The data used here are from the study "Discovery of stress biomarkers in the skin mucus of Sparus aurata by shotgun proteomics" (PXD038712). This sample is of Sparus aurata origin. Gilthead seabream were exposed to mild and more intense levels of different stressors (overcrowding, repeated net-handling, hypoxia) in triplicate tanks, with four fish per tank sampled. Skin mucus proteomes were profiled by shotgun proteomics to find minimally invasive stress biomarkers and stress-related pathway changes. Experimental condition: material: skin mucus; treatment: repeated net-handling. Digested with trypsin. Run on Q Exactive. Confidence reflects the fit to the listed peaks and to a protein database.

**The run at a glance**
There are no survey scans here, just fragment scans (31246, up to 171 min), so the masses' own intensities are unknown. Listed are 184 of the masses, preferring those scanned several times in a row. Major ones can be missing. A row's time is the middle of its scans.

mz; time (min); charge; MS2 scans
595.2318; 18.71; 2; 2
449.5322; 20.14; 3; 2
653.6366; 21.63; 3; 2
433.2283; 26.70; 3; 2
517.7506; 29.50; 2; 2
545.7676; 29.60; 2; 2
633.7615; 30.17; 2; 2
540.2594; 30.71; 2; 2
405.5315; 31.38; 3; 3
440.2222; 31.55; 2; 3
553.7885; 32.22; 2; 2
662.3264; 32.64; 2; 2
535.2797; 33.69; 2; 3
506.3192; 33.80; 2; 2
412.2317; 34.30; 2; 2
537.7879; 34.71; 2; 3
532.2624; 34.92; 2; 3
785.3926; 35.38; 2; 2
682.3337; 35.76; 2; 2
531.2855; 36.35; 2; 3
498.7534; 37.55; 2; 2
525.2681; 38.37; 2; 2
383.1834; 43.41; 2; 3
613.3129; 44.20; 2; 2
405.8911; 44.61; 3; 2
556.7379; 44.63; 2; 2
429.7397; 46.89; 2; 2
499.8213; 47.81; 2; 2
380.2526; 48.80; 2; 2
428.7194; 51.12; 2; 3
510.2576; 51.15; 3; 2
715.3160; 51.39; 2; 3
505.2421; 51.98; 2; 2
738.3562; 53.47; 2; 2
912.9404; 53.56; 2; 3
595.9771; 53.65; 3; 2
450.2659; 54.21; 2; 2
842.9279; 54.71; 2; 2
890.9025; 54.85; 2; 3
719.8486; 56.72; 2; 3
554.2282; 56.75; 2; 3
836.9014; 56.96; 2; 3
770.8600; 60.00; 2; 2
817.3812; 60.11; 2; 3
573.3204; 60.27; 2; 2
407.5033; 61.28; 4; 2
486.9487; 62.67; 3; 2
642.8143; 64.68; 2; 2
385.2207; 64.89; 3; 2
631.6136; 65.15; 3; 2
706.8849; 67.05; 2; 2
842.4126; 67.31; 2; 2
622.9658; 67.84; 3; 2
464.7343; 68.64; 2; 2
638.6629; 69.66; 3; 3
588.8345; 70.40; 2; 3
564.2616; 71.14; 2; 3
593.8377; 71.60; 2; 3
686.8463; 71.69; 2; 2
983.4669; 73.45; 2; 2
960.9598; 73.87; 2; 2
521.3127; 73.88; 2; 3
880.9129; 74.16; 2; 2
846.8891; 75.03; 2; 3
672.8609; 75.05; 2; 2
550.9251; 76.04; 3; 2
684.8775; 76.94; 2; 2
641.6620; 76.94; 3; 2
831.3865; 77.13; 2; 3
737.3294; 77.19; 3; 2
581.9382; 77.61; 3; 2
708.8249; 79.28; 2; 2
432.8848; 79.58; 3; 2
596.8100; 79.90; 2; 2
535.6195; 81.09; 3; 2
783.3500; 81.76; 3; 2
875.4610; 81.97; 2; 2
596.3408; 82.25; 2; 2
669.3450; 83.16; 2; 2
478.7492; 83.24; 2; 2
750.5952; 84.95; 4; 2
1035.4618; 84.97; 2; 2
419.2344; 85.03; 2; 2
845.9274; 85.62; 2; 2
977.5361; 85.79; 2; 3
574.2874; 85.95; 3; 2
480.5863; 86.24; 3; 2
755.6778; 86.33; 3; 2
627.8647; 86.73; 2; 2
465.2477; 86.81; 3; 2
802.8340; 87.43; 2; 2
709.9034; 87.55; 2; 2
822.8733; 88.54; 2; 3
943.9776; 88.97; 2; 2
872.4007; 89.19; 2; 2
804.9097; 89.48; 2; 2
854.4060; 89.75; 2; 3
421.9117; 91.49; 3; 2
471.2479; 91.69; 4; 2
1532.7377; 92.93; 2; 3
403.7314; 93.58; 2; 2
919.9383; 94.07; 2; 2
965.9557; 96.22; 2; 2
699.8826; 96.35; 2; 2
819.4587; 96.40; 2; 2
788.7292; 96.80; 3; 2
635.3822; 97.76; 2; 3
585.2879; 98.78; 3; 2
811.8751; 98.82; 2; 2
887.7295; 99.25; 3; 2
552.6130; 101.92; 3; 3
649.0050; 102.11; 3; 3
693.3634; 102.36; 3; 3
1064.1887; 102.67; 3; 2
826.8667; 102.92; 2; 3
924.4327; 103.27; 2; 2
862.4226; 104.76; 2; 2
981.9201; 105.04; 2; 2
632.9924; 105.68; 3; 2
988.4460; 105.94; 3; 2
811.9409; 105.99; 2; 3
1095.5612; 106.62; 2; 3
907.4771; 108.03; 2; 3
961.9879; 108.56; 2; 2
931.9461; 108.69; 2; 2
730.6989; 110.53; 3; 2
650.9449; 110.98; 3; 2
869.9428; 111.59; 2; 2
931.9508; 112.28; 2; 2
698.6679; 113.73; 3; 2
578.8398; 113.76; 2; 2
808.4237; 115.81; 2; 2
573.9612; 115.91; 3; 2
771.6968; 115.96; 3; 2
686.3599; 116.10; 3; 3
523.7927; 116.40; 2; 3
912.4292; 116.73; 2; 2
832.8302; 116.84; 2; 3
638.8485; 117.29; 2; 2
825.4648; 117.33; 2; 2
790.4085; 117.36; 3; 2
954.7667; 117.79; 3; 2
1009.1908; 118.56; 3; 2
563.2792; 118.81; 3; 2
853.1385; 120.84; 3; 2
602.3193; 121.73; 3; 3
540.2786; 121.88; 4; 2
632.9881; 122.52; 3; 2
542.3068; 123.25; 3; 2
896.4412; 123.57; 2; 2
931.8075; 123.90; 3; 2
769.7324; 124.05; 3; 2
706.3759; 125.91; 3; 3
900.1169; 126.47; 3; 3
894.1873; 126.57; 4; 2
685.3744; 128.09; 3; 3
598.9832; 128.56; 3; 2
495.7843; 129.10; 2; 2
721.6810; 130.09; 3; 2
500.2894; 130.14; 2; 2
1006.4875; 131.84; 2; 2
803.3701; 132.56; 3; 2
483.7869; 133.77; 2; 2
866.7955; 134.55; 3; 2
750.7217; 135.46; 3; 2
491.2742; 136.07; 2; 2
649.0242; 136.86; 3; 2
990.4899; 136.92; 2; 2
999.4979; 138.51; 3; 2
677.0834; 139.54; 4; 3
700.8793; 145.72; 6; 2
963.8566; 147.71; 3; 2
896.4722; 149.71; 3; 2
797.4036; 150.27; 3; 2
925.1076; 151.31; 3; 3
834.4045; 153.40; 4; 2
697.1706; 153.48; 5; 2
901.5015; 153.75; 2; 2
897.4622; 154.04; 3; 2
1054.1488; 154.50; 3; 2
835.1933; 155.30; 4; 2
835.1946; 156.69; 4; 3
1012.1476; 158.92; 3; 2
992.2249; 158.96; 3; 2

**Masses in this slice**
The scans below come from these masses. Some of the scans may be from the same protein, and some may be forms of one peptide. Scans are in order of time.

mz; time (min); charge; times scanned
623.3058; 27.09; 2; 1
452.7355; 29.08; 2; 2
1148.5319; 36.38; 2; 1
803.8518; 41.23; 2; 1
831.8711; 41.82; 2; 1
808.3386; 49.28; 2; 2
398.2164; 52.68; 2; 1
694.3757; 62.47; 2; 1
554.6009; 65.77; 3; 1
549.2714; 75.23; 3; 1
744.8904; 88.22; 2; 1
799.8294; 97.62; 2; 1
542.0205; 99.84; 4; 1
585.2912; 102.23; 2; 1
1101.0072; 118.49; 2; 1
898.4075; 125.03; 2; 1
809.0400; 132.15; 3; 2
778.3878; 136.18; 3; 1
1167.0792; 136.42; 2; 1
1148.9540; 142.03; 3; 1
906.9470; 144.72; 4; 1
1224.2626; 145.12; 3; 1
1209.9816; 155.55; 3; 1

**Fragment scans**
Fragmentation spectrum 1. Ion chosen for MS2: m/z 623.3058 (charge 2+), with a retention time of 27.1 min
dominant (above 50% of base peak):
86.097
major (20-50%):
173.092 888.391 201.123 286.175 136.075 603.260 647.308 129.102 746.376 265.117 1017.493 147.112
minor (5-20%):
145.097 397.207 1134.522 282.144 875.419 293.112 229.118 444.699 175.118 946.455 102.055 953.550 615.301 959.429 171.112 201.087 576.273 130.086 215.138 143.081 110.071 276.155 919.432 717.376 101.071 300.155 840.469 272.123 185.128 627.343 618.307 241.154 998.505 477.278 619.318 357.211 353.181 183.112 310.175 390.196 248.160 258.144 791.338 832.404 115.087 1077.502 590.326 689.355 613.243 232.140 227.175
ID: EVAAEVANTEGR, probability 99%
From: Si:ch211-197h24.6 (si:ch211-197h24.6, A0A671UGR8)
Assigned peaks: 175.12 = y1, 232.14 = y2, 576.27 = y5, 647.31 = y6, 746.38 = y7, 875.42 = y8, 946.46 = y9, 1017.49 = y10, 229.12 = b2, 300.16 = b3, 282.14 = b3-H2O, 353.18 = b4-H2O, 102.06 = a1, 201.12 = a2, 272.12 = internal AAE
Another precursor seems to contribute: TAIAPSTPDDEK, 2+, precursor 622.80. Ions: 147.11 = y1, 173.09 = b2, 276.16 = y2, 286.18 = b3, 357.21 = b4, 603.26 = y5, 791.34 = y7, 888.39 = y8, 959.43 = y9

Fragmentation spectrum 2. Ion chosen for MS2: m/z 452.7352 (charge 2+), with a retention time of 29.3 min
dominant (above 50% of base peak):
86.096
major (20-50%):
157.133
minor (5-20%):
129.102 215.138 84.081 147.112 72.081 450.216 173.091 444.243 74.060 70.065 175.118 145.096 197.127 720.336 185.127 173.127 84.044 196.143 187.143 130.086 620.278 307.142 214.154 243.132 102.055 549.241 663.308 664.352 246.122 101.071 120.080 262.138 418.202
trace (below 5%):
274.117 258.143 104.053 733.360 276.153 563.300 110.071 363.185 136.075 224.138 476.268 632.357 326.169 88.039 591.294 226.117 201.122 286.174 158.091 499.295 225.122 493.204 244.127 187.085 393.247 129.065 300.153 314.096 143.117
ID: AIEDSIEK, probability 99%
From: Glutamine synthetase (GLUL, A0A671Z0C8)
Assigned peaks: 147.11 = y1, 276.15 = y2, 476.27 = y4, 591.29 = y5, 720.34 = y6, 185.13 = b2, 129.10 = y1-H2O, 130.09 = y1-NH3, 258.14 = y2-H2O, 157.13 = a2, 286.17 = a3, 84.04 = imm. E-H2O, 84.08 = imm. K-NH3, 86.10 = imm. L/I, 88.04 = imm. D, 102.06 = imm. E

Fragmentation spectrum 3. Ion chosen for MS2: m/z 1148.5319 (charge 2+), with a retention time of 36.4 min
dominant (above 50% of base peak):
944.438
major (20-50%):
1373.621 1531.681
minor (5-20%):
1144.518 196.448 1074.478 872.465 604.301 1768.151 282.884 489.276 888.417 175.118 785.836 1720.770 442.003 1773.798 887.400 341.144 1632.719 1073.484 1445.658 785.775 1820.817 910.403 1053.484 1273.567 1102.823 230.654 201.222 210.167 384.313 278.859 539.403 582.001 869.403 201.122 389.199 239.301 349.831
ID: STVTSTSTSATQAEPQDDVSGAR, probability 99%
From: Proline dehydrogenase (prodhb, A0A671XMM6)
Assigned peaks: 175.12 = y1, 489.28 = y5, 604.30 = y6, 944.44 = y9, 1073.48 = y10, 1144.52 = y11, 1373.62 = y13, 1531.68 = y15, 1820.82 = y18, 389.20 = b4, 201.12 = internal TV, 341.14 = internal PQD

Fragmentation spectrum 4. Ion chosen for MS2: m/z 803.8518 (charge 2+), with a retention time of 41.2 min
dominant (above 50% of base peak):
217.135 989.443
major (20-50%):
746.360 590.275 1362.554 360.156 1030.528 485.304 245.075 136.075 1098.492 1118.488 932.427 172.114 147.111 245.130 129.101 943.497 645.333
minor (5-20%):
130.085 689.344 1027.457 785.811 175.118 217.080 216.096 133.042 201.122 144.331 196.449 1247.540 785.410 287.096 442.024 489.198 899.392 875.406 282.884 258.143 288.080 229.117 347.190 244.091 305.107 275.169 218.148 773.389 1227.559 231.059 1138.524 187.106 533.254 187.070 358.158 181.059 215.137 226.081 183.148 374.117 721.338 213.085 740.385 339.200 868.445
ID: MLDEEGGEGVGGEEAK, probability 99%
From: Eukaryotic translation initiation factor 2 subunit 2 (EIF2S2, A0A671VTR2)
Assigned peaks: 147.11 = y1, 218.15 = y2, 347.19 = y3, 533.25 = y5, 590.28 = y6, 689.34 = y7, 746.36 = y8, 875.41 = y9, 932.43 = y10, 989.44 = y11, 1118.49 = y12, 1247.54 = y13, 1362.55 = y14, 245.13 = b2, 360.16 = b3, 489.20 = b4, 129.10 = y1-H2O, 130.09 = y1-NH3, 201.12 = y2-NH3, 217.14 = a2, 187.07 = internal EG, 217.08 = internal DE-CO, 226.08 = internal EGG-H2O, 229.12 = internal LD, 244.09 = internal EGG, 245.08 = internal DE, 358.16 = internal LDE, 374.12 = internal DEE

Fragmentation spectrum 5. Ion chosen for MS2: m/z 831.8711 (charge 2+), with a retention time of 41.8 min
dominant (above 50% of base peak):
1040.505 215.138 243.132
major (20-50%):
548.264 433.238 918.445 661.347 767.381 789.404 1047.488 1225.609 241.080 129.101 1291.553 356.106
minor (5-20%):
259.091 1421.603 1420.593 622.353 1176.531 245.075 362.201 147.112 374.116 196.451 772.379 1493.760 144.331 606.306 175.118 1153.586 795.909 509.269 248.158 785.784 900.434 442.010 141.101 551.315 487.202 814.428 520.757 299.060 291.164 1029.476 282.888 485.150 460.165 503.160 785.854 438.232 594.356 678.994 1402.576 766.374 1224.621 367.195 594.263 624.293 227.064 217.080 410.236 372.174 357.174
ID: LEEDEEEQLDANTK, probability 99%
From: Sorting nexin 7 (SNX7, A0A671WJ47)
Assigned peaks: 147.11 = y1, 248.16 = y2, 362.20 = y3, 433.24 = y4, 548.26 = y5, 661.35 = y6, 789.40 = y7, 918.45 = y8, 1047.49 = y9, 1176.53 = y10, 1291.55 = y11, 1420.59 = y12, 243.13 = b2, 372.17 = b3, 487.20 = b4, 129.10 = y1-H2O, 772.38 = y7-NH3, 900.43 = y8-H2O, 1029.48 = y9-H2O, 1402.58 = y12-H2O, 215.14 = a2, 217.08 = internal ED-CO, 227.06 = internal ED-H2O, 241.08 = internal EE-H2O, 245.08 = internal ED, 259.09 = internal EE, 356.11 = internal EED-H2O, 357.17 = internal QLD, 374.12 = internal EED, 503.16 = internal EEDE, 1421.60 = y12 13C

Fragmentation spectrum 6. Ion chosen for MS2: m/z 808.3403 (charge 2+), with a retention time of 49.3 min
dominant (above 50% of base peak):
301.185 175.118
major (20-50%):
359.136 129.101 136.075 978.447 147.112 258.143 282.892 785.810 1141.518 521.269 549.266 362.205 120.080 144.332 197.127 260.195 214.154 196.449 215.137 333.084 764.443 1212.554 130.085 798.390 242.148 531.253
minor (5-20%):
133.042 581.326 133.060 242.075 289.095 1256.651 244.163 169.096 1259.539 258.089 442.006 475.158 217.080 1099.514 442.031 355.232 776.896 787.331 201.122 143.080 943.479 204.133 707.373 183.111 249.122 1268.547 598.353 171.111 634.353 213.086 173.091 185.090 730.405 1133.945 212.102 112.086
ID: DC[Carbamidomethyl]GAAYTESC[Carbamidomethyl]SIGPK, probability 99%
From: Testis expressed 264, ER-phagy receptor a (TEX264, A0A671UEX4)
Assigned peaks: 147.11 = y1, 244.16 = y2, 301.19 = y3, 978.45 = y9, 1141.52 = y10, 1212.55 = y11, 333.08 = b3, 475.16 = b5, 129.10 = y1-H2O, 130.09 = y1-NH3, 258.14 = internal SIG, 289.10 = internal C[Carbamidomethyl]GA, 133.04 = imm. C(cam), 136.08 = imm. Y

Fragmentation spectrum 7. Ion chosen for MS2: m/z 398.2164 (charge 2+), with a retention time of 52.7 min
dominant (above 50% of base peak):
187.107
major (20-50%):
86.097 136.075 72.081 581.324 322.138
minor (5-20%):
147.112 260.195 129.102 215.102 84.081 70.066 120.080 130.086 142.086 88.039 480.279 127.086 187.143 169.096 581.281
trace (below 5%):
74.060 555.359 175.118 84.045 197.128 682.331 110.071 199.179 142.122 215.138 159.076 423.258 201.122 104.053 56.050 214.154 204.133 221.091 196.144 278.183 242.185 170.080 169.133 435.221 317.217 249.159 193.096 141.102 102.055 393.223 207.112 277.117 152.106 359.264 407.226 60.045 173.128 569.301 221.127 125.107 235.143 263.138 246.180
ID: DVTGYLK, probability 98%
From: 26S proteasome non-ATPase regulatory subunit 13 (PSMD13, A0A671WLZ0)
Assigned peaks: 147.11 = y1, 260.20 = y2, 423.26 = y3, 480.28 = y4, 581.32 = y5, 215.10 = b2, 129.10 = y1-H2O, 130.09 = y1-NH3, 242.19 = y2-H2O, 88.04 = a1, 187.11 = a2, 159.08 = internal TG, 173.13 = internal VT-CO, 193.10 = internal GY-CO, 201.12 = internal VT, 221.09 = internal GY, 322.14 = internal TGY, 435.22 = internal TGYL, 72.08 = imm. V, 74.06 = imm. T, 84.08 = imm. K-NH3, 86.10 = imm. L/I, 136.08 = imm. Y

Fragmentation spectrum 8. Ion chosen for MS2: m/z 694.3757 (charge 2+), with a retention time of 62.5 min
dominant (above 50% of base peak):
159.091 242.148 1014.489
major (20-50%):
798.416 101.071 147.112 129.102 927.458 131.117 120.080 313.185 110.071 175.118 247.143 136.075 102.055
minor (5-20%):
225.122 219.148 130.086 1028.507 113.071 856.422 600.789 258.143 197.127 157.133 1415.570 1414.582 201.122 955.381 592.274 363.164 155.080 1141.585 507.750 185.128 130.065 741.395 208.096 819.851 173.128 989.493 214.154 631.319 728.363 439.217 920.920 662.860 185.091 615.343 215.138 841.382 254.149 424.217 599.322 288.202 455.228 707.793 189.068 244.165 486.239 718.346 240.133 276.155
ID: VFLTAQELSSHR, probability 90%
From: Sorting nexin 7 (SNX7, A0A671WJ47)
Assigned peaks: 175.12 = y1, 486.24 = y4, 599.32 = y5, 728.36 = y6, 856.42 = y7, 927.46 = y8, 1028.51 = y9, 1141.59 = y10, 247.14 = b2, 455.23 = y8-H2O 2+, 219.15 = a2, 101.07 = imm. Q, 102.06 = imm. E, 110.07 = imm. H, 120.08 = imm. F
Another precursor seems to contribute: LQALQISDEKEEEEYEK, 3+, precursor 694.34. Ions: 147.11 = y1, 242.15 = b2, 276.16 = y2, 313.19 = b3, 439.22 = y3, 955.38 = y7, 1414.58 = y11

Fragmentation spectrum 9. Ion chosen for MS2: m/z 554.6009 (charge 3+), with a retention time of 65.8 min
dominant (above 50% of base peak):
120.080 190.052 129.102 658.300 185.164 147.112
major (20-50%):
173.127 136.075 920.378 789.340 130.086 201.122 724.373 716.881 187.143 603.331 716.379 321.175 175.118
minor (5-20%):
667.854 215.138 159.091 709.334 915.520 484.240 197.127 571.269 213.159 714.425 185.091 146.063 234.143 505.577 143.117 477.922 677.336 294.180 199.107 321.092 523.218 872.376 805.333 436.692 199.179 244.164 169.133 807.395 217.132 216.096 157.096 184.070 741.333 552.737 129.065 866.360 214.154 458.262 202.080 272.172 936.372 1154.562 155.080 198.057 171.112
ID: FPSLLTHNENM[Oxidation]NTK, probability 90%
From: Ribosomal protein (RPL10A, A0A671YH18)
Assigned peaks: 147.11 = y1, 866.36 = y7, 552.74 = y9 2+, 709.33 = y12 2+, 505.58 = y13 3+, 129.10 = y1-H2O, 130.09 = y1-NH3, 217.13 = a2, 120.08 = imm. F

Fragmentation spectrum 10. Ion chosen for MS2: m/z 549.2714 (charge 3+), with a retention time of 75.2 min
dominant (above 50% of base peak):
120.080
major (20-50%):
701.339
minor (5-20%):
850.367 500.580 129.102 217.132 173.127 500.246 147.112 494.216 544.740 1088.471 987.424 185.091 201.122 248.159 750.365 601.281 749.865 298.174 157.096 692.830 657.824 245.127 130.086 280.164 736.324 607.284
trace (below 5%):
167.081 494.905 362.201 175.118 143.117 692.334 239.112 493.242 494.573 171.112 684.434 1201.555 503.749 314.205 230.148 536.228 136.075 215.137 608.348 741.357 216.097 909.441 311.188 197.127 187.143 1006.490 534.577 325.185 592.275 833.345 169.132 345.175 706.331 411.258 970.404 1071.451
Relative to scan 9, this peptide measures about 15.99 Da lighter. Shared peaks include scan 9's y1. Shifted by that mass, divided by the ion's charge: scan 9's y7 to 850.37, y9 2+ to 544.74, y12 2+ to 701.34, y13 3+ to 500.25.
ID: FPSLLTHNENMNTK, probability 99%
From: Ribosomal protein (RPL10A, A0A671YH18)
Assigned peaks: 147.11 = y1, 248.16 = y2, 362.20 = y3, 493.24 = y4, 607.28 = y5, 736.32 = y6, 850.37 = y7, 987.42 = y8, 494.22 = y8 2+, 1088.47 = y9, 544.74 = y9 2+, 1201.56 = y10, 601.28 = y10 2+, 657.82 = y11 2+, 701.34 = y12 2+, 749.87 = y13 2+, 500.25 = y13 3+, 245.13 = b2, 129.10 = y1-H2O, 130.09 = y1-NH3, 230.15 = y2-H2O, 345.18 = y3-NH3, 833.35 = y7-NH3, 970.40 = y8-NH3, 1071.45 = y9-NH3, 536.23 = y9-NH3 2+, 592.28 = y10-H2O 2+, 692.33 = y12-H2O 2+, 692.83 = y12-NH3 2+, 741.36 = y13-NH3 2+, 217.13 = a2, 157.10 = internal PS-CO, 167.08 = internal PS-H2O, 173.13 = internal SL-CO, 185.09 = internal PS, 187.14 = internal LT-CO, 197.13 = internal LT-H2O, 201.12 = internal SL, 215.14 = internal LT, 216.10 = internal NT, 239.11 = internal TH, 280.16 = internal PSL-H2O, 298.17 = internal PSL, 314.21 = internal SLL, 411.26 = internal PSLL, 120.08 = imm. F, 500.58 = y13 3+ 13C, 750.37 = y13 2+ 13C

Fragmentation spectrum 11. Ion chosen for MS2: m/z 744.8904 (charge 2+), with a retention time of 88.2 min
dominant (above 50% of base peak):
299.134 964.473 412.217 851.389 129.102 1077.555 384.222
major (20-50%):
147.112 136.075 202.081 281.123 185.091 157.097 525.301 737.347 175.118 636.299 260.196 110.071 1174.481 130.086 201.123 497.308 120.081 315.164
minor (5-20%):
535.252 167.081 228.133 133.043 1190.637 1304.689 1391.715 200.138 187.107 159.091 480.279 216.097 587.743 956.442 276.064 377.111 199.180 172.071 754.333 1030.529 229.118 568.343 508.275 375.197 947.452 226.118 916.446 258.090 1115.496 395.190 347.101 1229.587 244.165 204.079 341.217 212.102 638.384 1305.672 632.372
ID: PSNLLINTTC[Carbamidomethyl]DLK, probability 90%
From: Mitogen-activated protein kinase (MAPK3, A0A671UCI2)
Assigned peaks: 147.11 = y1, 260.20 = y2, 535.25 = y4, 636.30 = y5, 737.35 = y6, 851.39 = y7, 964.47 = y8, 1077.56 = y9, 1190.64 = y10, 1304.69 = y11, 1391.72 = y12, 185.09 = b2, 299.13 = b3, 412.22 = b4, 525.30 = b5, 638.38 = b6, 1229.59 = b11, 129.10 = y1-H2O, 130.09 = y1-NH3, 947.45 = y8-NH3, 167.08 = b2-H2O, 281.12 = b3-H2O, 395.19 = b4-NH3, 508.28 = b5-NH3, 157.10 = a2, 384.22 = a4, 497.31 = a5, 200.14 = internal NL-CO, 201.12 = internal DL-CO, 202.08 = internal SN, 216.10 = internal NT, 228.13 = internal NL, 229.12 = internal DL, 276.06 = internal C[Carbamidomethyl]D, 315.16 = internal SNL, 341.22 = internal NLL, 377.11 = internal TC[Carbamidomethyl]D, 133.04 = imm. C(cam)

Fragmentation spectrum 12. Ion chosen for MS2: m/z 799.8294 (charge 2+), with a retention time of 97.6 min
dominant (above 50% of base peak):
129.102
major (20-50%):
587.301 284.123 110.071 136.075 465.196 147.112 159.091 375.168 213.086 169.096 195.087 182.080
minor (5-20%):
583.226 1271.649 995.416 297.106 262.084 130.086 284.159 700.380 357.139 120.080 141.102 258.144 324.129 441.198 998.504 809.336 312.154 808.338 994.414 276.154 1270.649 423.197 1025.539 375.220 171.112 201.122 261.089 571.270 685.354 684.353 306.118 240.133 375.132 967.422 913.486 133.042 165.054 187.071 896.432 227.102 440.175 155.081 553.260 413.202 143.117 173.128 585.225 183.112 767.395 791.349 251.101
ID: TC[Carbamidomethyl]LLSEEGDEPADY, probability 90%
From: Glutamine synthetase (GLUL, A0A671Z0C8)
Assigned peaks: 182.08 = y1, 297.11 = y2, 465.20 = y4, 262.08 = b2, 375.17 = b3, 133.04 = imm. C(cam), 136.08 = imm. Y

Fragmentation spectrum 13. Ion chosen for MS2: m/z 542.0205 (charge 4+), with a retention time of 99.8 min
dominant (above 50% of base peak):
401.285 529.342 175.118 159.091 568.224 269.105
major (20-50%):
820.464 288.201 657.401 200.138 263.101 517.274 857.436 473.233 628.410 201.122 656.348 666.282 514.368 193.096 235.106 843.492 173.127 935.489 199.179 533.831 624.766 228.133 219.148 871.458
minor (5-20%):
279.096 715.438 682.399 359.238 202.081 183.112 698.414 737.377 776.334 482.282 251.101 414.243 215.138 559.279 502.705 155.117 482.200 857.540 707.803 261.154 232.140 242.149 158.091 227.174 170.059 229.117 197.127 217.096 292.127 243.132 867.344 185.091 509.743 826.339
ID: MHDEDVVHGDLTTSNILLR, probability 99%
From: non-specific serine/threonine protein kinase (TP53RK, A0A671YH52)
Assigned peaks: 175.12 = y1, 288.20 = y2, 401.29 = y3, 514.37 = y4, 628.41 = y5, 715.44 = y6, 269.11 = b2, 826.34 = b7, 482.20 = b8 2+, 568.22 = b10 2+, 624.77 = b11 2+, 158.09 = y1-NH3, 698.41 = y6-NH3, 666.28 = b12-H2O 2+

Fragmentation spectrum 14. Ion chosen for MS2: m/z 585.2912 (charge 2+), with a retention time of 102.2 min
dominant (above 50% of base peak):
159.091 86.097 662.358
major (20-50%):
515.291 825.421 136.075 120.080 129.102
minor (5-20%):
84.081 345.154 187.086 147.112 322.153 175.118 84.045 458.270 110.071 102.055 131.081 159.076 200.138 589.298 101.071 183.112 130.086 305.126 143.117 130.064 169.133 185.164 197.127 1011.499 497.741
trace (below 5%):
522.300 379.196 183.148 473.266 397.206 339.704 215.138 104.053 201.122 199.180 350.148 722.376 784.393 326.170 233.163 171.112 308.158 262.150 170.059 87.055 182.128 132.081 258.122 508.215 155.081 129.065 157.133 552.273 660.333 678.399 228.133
ID: SAWYFGPVSR, probability 99%
From: V-crk avian sarcoma virus CT10 oncogene homolog-like (CRKL, A0A671X5C2)
Assigned peaks: 175.12 = y1, 262.15 = y2, 458.27 = y4, 515.29 = y5, 662.36 = y6, 825.42 = y7, 1011.50 = y8, 159.08 = b2, 345.15 = b3, 508.22 = b4, 497.74 = y8-NH3 2+, 131.08 = a2, 155.08 = internal GP, 169.13 = internal PV-CO, 197.13 = internal PV, 258.12 = internal AW, 322.15 = internal WY-CO, 350.15 = internal WY, 120.08 = imm. F, 136.08 = imm. Y, 159.09 = imm. W

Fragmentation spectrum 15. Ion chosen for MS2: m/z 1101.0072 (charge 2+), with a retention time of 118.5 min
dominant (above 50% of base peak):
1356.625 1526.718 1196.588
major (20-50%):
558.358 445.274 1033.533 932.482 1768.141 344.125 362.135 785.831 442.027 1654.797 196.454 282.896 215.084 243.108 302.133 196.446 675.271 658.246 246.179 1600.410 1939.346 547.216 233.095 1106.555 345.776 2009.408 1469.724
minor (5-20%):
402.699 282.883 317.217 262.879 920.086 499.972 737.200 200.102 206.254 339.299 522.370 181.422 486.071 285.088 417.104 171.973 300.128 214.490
ID: MTEANQGLC[Carbamidomethyl]YTNEMLQAVK, probability 99%
From: AIG1-type G domain-containing protein (A0A671UN56)
Assigned peaks: 246.18 = y2, 317.22 = y3, 445.27 = y4, 558.36 = y5, 932.48 = y8, 1033.53 = y9, 1196.59 = y10, 1356.63 = y11, 1469.72 = y12, 1526.72 = y13, 1654.80 = y14, 233.10 = b2, 362.14 = b3, 547.22 = b5, 675.27 = b6, 215.08 = b2-H2O, 344.13 = b3-H2O, 658.25 = b6-NH3, 200.10 = internal QA, 243.11 = internal NQ, 300.13 = internal NQG, 302.13 = internal TEA

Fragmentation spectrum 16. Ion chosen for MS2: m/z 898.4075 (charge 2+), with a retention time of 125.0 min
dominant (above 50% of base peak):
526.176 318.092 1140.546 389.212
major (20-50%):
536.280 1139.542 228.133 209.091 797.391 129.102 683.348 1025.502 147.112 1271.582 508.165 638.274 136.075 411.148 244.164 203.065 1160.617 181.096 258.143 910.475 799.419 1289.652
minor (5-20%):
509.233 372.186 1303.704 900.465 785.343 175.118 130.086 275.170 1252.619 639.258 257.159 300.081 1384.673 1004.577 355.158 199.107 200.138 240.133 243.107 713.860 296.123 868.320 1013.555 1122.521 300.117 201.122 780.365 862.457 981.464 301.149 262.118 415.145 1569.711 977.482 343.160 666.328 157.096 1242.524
ID: EPSDDLNDLNFFNQK, probability 99%
From: Eukaryotic translation initiation factor 2 subunit 2 (EIF2S2, A0A671VTR2)
Assigned peaks: 147.11 = y1, 275.17 = y2, 389.21 = y3, 536.28 = y4, 683.35 = y5, 797.39 = y6, 910.48 = y7, 1025.50 = y8, 1139.54 = y9, 1252.62 = y10, 1569.71 = y13, 129.10 = y1-H2O, 130.09 = y1-NH3, 257.16 = y2-H2O, 258.14 = y2-NH3, 372.19 = y3-NH3, 666.33 = y5-NH3, 780.37 = y6-NH3, 1122.52 = y9-NH3, 209.09 = b2-H2O, 296.12 = b3-H2O, 411.15 = b4-H2O, 526.18 = b5-H2O, 639.26 = b6-H2O, 868.32 = b8-H2O, 1242.52 = b11-H2O, 199.11 = a2, 200.14 = internal LN-CO, 203.07 = internal SD, 228.13 = internal LN, 243.11 = internal NQ, 262.12 = internal NF, 300.08 = internal SDD-H2O, 300.12 = internal PSD, 318.09 = internal SDD, 343.16 = internal DLN, 415.15 = internal PSDD, 1140.55 = y9 13C

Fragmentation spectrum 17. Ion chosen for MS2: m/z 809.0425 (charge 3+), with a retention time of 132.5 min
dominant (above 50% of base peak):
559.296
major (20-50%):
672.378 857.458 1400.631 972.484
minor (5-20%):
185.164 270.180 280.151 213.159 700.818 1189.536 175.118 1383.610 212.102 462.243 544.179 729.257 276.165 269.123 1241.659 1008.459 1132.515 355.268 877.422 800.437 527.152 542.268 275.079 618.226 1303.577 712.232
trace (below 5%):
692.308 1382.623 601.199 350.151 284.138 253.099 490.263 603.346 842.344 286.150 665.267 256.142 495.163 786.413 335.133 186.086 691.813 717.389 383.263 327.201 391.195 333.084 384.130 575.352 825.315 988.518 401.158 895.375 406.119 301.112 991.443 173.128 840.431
ID: no peptide assigned

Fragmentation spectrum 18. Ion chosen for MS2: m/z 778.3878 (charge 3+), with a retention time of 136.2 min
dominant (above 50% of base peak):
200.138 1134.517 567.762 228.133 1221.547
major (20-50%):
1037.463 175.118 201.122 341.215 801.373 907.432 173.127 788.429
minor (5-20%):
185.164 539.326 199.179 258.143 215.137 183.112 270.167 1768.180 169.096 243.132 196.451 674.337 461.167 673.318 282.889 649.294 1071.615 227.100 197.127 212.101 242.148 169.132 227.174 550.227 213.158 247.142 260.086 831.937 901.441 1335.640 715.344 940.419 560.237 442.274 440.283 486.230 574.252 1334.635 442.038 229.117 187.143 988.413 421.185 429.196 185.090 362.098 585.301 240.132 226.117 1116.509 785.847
ID: NIIVMDDVVISPPYQVENC[Carbamidomethyl]K, probability 99%
From: LSM12 homolog b (LSM12, A0A671YF40)
Assigned peaks: 421.19 = y3, 550.23 = y4, 649.29 = y5, 940.42 = y7, 1037.46 = y8, 1134.52 = y9, 567.76 = y9 2+, 1221.55 = y10, 1334.64 = y11, 228.13 = b2, 341.22 = b3, 440.28 = b4, 801.37 = b7, 1116.51 = y9-H2O, 200.14 = a2, 173.13 = internal IS-CO, 183.11 = internal IS-H2O, 185.09 = internal SP, 185.16 = internal IV-CO, 199.18 = internal II-CO, 201.12 = internal IS, 213.16 = internal IV, 227.17 = internal II, 229.12 = internal VE, 362.10 = internal MDD, 429.20 = internal DDVV, 461.17 = internal VMDD, 486.23 = internal PPYQ, 585.30 = internal PPYQV, 1335.64 = y11 13C

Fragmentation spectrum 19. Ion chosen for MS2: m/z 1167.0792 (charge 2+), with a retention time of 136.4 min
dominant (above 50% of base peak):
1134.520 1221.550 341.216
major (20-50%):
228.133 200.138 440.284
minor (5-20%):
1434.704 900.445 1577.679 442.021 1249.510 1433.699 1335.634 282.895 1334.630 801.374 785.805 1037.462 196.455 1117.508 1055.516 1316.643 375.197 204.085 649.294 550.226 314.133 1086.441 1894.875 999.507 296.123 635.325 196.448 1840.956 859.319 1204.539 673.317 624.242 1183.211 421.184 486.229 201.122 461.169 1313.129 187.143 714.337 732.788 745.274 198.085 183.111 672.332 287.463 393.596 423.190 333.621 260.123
The same neutral mass as scan 18, at another charge and at about the same time. Shared peaks include scan 18's b7, y3, y4, y5, y8, y9, y10 and y11.
ID: NIIVMDDVVISPPYQVENC[Carbamidomethyl]K, probability 99%
From: LSM12 homolog b (LSM12, A0A671YF40)
Assigned peaks: 421.18 = y3, 550.23 = y4, 649.29 = y5, 1037.46 = y8, 1134.52 = y9, 1221.55 = y10, 1334.63 = y11, 1433.70 = y12, 228.13 = b2, 341.22 = b3, 440.28 = b4, 801.37 = b7, 900.45 = b8, 999.51 = b9, 200.14 = a2, 183.11 = internal IS-H2O, 201.12 = internal IS, 461.17 = internal VMDD, 486.23 = internal PPYQ, 714.34 = internal PPYQVE, 1335.63 = y11 13C, 1434.70 = y12 13C

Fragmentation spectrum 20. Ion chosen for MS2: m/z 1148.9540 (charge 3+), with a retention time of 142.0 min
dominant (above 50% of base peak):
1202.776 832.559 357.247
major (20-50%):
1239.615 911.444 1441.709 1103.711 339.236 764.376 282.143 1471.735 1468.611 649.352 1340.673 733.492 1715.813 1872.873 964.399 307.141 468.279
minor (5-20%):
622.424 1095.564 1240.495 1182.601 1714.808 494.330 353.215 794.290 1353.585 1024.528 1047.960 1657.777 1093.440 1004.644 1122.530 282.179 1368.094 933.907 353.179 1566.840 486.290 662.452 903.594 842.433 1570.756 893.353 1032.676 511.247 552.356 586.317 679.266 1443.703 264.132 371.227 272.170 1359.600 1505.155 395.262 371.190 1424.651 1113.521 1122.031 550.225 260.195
ID: VVTAPLKPLIAVPTTAGTGSETTGSAIFDYEPLK, probability 99%
From: Hydroxyacid-oxoacid transhydrogenase, mitochondrial (ADHFE1, A0A671TVC4)
Assigned peaks: 260.20 = y2, 357.25 = y3, 486.29 = y4, 649.35 = y5, 764.38 = y6, 911.44 = y7, 1024.53 = y8, 1095.56 = y9, 1182.60 = y10, 1239.62 = y11, 1340.67 = y12, 1441.71 = y13, 1570.76 = y14, 1657.78 = y15, 1714.81 = y16, 1872.87 = y18, 1122.03 = y22 2+, 371.23 = b4, 468.28 = b5, 1032.68 = b10, 1103.71 = b11, 552.36 = b11 2+, 1202.78 = b12, 339.24 = y3-H2O, 1113.52 = y22-NH3 2+, 282.18 = b3-H2O, 353.22 = b4-H2O, 371.19 = internal PTTA, 395.26 = internal PLIA, 494.33 = internal PLIAV, 662.45 = internal PLKPLI, 1122.53 = y22 2+ 13C, 1715.81 = y16 13C

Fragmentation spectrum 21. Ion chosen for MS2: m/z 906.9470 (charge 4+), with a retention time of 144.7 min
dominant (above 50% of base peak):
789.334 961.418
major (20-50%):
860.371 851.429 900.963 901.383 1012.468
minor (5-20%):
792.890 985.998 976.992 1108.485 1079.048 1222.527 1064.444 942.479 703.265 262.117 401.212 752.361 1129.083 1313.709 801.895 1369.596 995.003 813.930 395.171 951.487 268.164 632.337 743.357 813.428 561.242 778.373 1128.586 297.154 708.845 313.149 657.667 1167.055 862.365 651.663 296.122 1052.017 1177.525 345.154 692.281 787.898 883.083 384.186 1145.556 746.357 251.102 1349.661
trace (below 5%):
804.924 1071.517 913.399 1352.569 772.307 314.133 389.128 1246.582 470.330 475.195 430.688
ID: DYSAEHPLVPHGLSVVVTSPAVFNFTAPMC[Carbamidomethyl]PER, probability 99%
From: Hydroxyacid-oxoacid transhydrogenase, mitochondrial (ADHFE1, A0A671TVC4)
Assigned peaks: 401.21 = y3, 561.24 = y4, 692.28 = y5, 789.33 = y6, 395.17 = y6 2+, 860.37 = y7, 430.69 = y7 2+, 961.42 = y8, 1108.49 = y9, 1222.53 = y10, 1369.60 = y11, 942.48 = y26 3+, 703.27 = b6, 913.40 = b8, 1012.47 = b9, 1246.58 = b11, 708.85 = b13 2+, 752.36 = b14 2+, 801.90 = b15 2+, 851.43 = b16 2+, 900.96 = b17 2+, 951.49 = b18 2+, 995.00 = b19 2+, 1079.05 = b21 2+, 1128.59 = b22 2+, 384.19 = y3-NH3, 772.31 = y6-NH3, 1352.57 = y11-NH3, 743.36 = b14-H2O 2+, 792.89 = b15-H2O 2+, 986.00 = b19-H2O 2+, 251.10 = a2, 262.12 = internal FN, 268.16 = internal PAV, 389.13 = internal PMC[Carbamidomethyl], 1129.08 = b22 2+ 13C

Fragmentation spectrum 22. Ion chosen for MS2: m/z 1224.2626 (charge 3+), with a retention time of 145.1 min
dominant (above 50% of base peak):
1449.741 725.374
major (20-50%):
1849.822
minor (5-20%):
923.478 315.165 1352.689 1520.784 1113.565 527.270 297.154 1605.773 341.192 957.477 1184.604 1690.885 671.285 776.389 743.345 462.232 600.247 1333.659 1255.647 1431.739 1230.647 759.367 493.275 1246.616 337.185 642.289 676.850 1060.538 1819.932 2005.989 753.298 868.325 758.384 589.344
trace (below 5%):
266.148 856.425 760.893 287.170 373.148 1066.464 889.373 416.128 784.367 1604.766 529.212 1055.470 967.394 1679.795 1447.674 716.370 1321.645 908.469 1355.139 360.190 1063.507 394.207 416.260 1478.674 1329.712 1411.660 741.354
ID: unassigned

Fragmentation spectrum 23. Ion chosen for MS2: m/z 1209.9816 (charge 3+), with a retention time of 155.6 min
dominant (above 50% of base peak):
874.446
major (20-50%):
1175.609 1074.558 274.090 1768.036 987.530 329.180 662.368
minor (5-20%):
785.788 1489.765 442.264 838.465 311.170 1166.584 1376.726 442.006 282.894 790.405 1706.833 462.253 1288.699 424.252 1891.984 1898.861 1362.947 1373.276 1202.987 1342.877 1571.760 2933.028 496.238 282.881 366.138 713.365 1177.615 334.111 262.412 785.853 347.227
ID: LQSLPAEVGC[Carbamidomethyl]LSGLVTLALSENSLTSLPDSLDSLK, probability 90%
From: Leucine-rich repeat protein SHOC-2 (SHOC2, A0A671VR39)
Assigned peaks: 347.23 = y3, 462.25 = y4, 662.37 = y6, 874.45 = y8, 987.53 = y9, 1074.56 = y10, 1175.61 = y11, 1288.70 = y12, 1489.77 = y14, 329.18 = b3, 442.26 = b4, 838.47 = b8, 311.17 = b3-H2O, 424.25 = b4-H2O

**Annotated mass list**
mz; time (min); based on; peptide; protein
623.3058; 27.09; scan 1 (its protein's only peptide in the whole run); EVAAEVANTEGR; si:ch211-197h24.6 (rests on one peptide)
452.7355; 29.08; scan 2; AIEDSIEK; GLUL
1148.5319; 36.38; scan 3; STVTSTSTSATQAEPQDDVSGAR; prodhb
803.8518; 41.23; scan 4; MLDEEGGEGVGGEEAK; EIF2S2
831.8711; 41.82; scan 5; LEEDEEEQLDANTK; SNX7
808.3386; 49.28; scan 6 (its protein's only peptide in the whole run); DC[Carbamidomethyl]GAAYTESC[Carbamidomethyl]SIGPK; TEX264 (rests on one peptide)
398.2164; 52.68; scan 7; DVTGYLK; PSMD13
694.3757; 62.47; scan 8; VFLTAQELSSHR; SNX7
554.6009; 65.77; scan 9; FPSLLTHNENM[Oxidation]NTK; RPL10A
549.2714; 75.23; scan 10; FPSLLTHNENMNTK; RPL10A
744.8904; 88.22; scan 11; PSNLLINTTC[Carbamidomethyl]DLK; MAPK3
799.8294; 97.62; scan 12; TC[Carbamidomethyl]LLSEEGDEPADY; GLUL
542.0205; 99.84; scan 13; MHDEDVVHGDLTTSNILLR; TP53RK
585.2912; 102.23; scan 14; SAWYFGPVSR; CRKL
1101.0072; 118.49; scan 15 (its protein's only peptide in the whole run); MTEANQGLC[Carbamidomethyl]YTNEMLQAVK; AIG1-type G domain-containing protein (A0A671UN56) (rests on one peptide)
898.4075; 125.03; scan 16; EPSDDLNDLNFFNQK; EIF2S2
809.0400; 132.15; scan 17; unknown; -
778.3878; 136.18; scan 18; NIIVMDDVVISPPYQVENC[Carbamidomethyl]K; LSM12
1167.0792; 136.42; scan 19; NIIVMDDVVISPPYQVENC[Carbamidomethyl]K; LSM12
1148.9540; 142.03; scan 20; VVTAPLKPLIAVPTTAGTGSETTGSAIFDYEPLK; ADHFE1
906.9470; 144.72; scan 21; DYSAEHPLVPHGLSVVVTSPAVFNFTAPMC[Carbamidomethyl]PER; ADHFE1
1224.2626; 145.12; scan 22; unknown; -
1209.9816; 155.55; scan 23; LQSLPAEVGC[Carbamidomethyl]LSGLVTLALSENSLTSLPDSLDSLK; SHOC2

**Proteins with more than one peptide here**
- Scans 2 and 12: 2 peptides of Glutamine synthetase (GLUL, A0A671Z0C8). These scans cover residues 269-276 and 358-371 of its 371 residues.
- Scans 4 and 16: 2 peptides of Eukaryotic translation initiation factor 2 subunit 2 (EIF2S2, A0A671VTR2). These scans cover residues 48-63 and 91-105 of its 356 residues.
- Scans 5 and 8: 2 peptides of Sorting nexin 7 (SNX7, A0A671WJ47). These scans cover residues 14-27 and 139-150 of its 368 residues.
- Scans 20 and 21: 2 peptides of Hydroxyacid-oxoacid transhydrogenase, mitochondrial (ADHFE1, A0A671TVC4). These scans cover residues 205-238 and 379-411 of its 499 residues.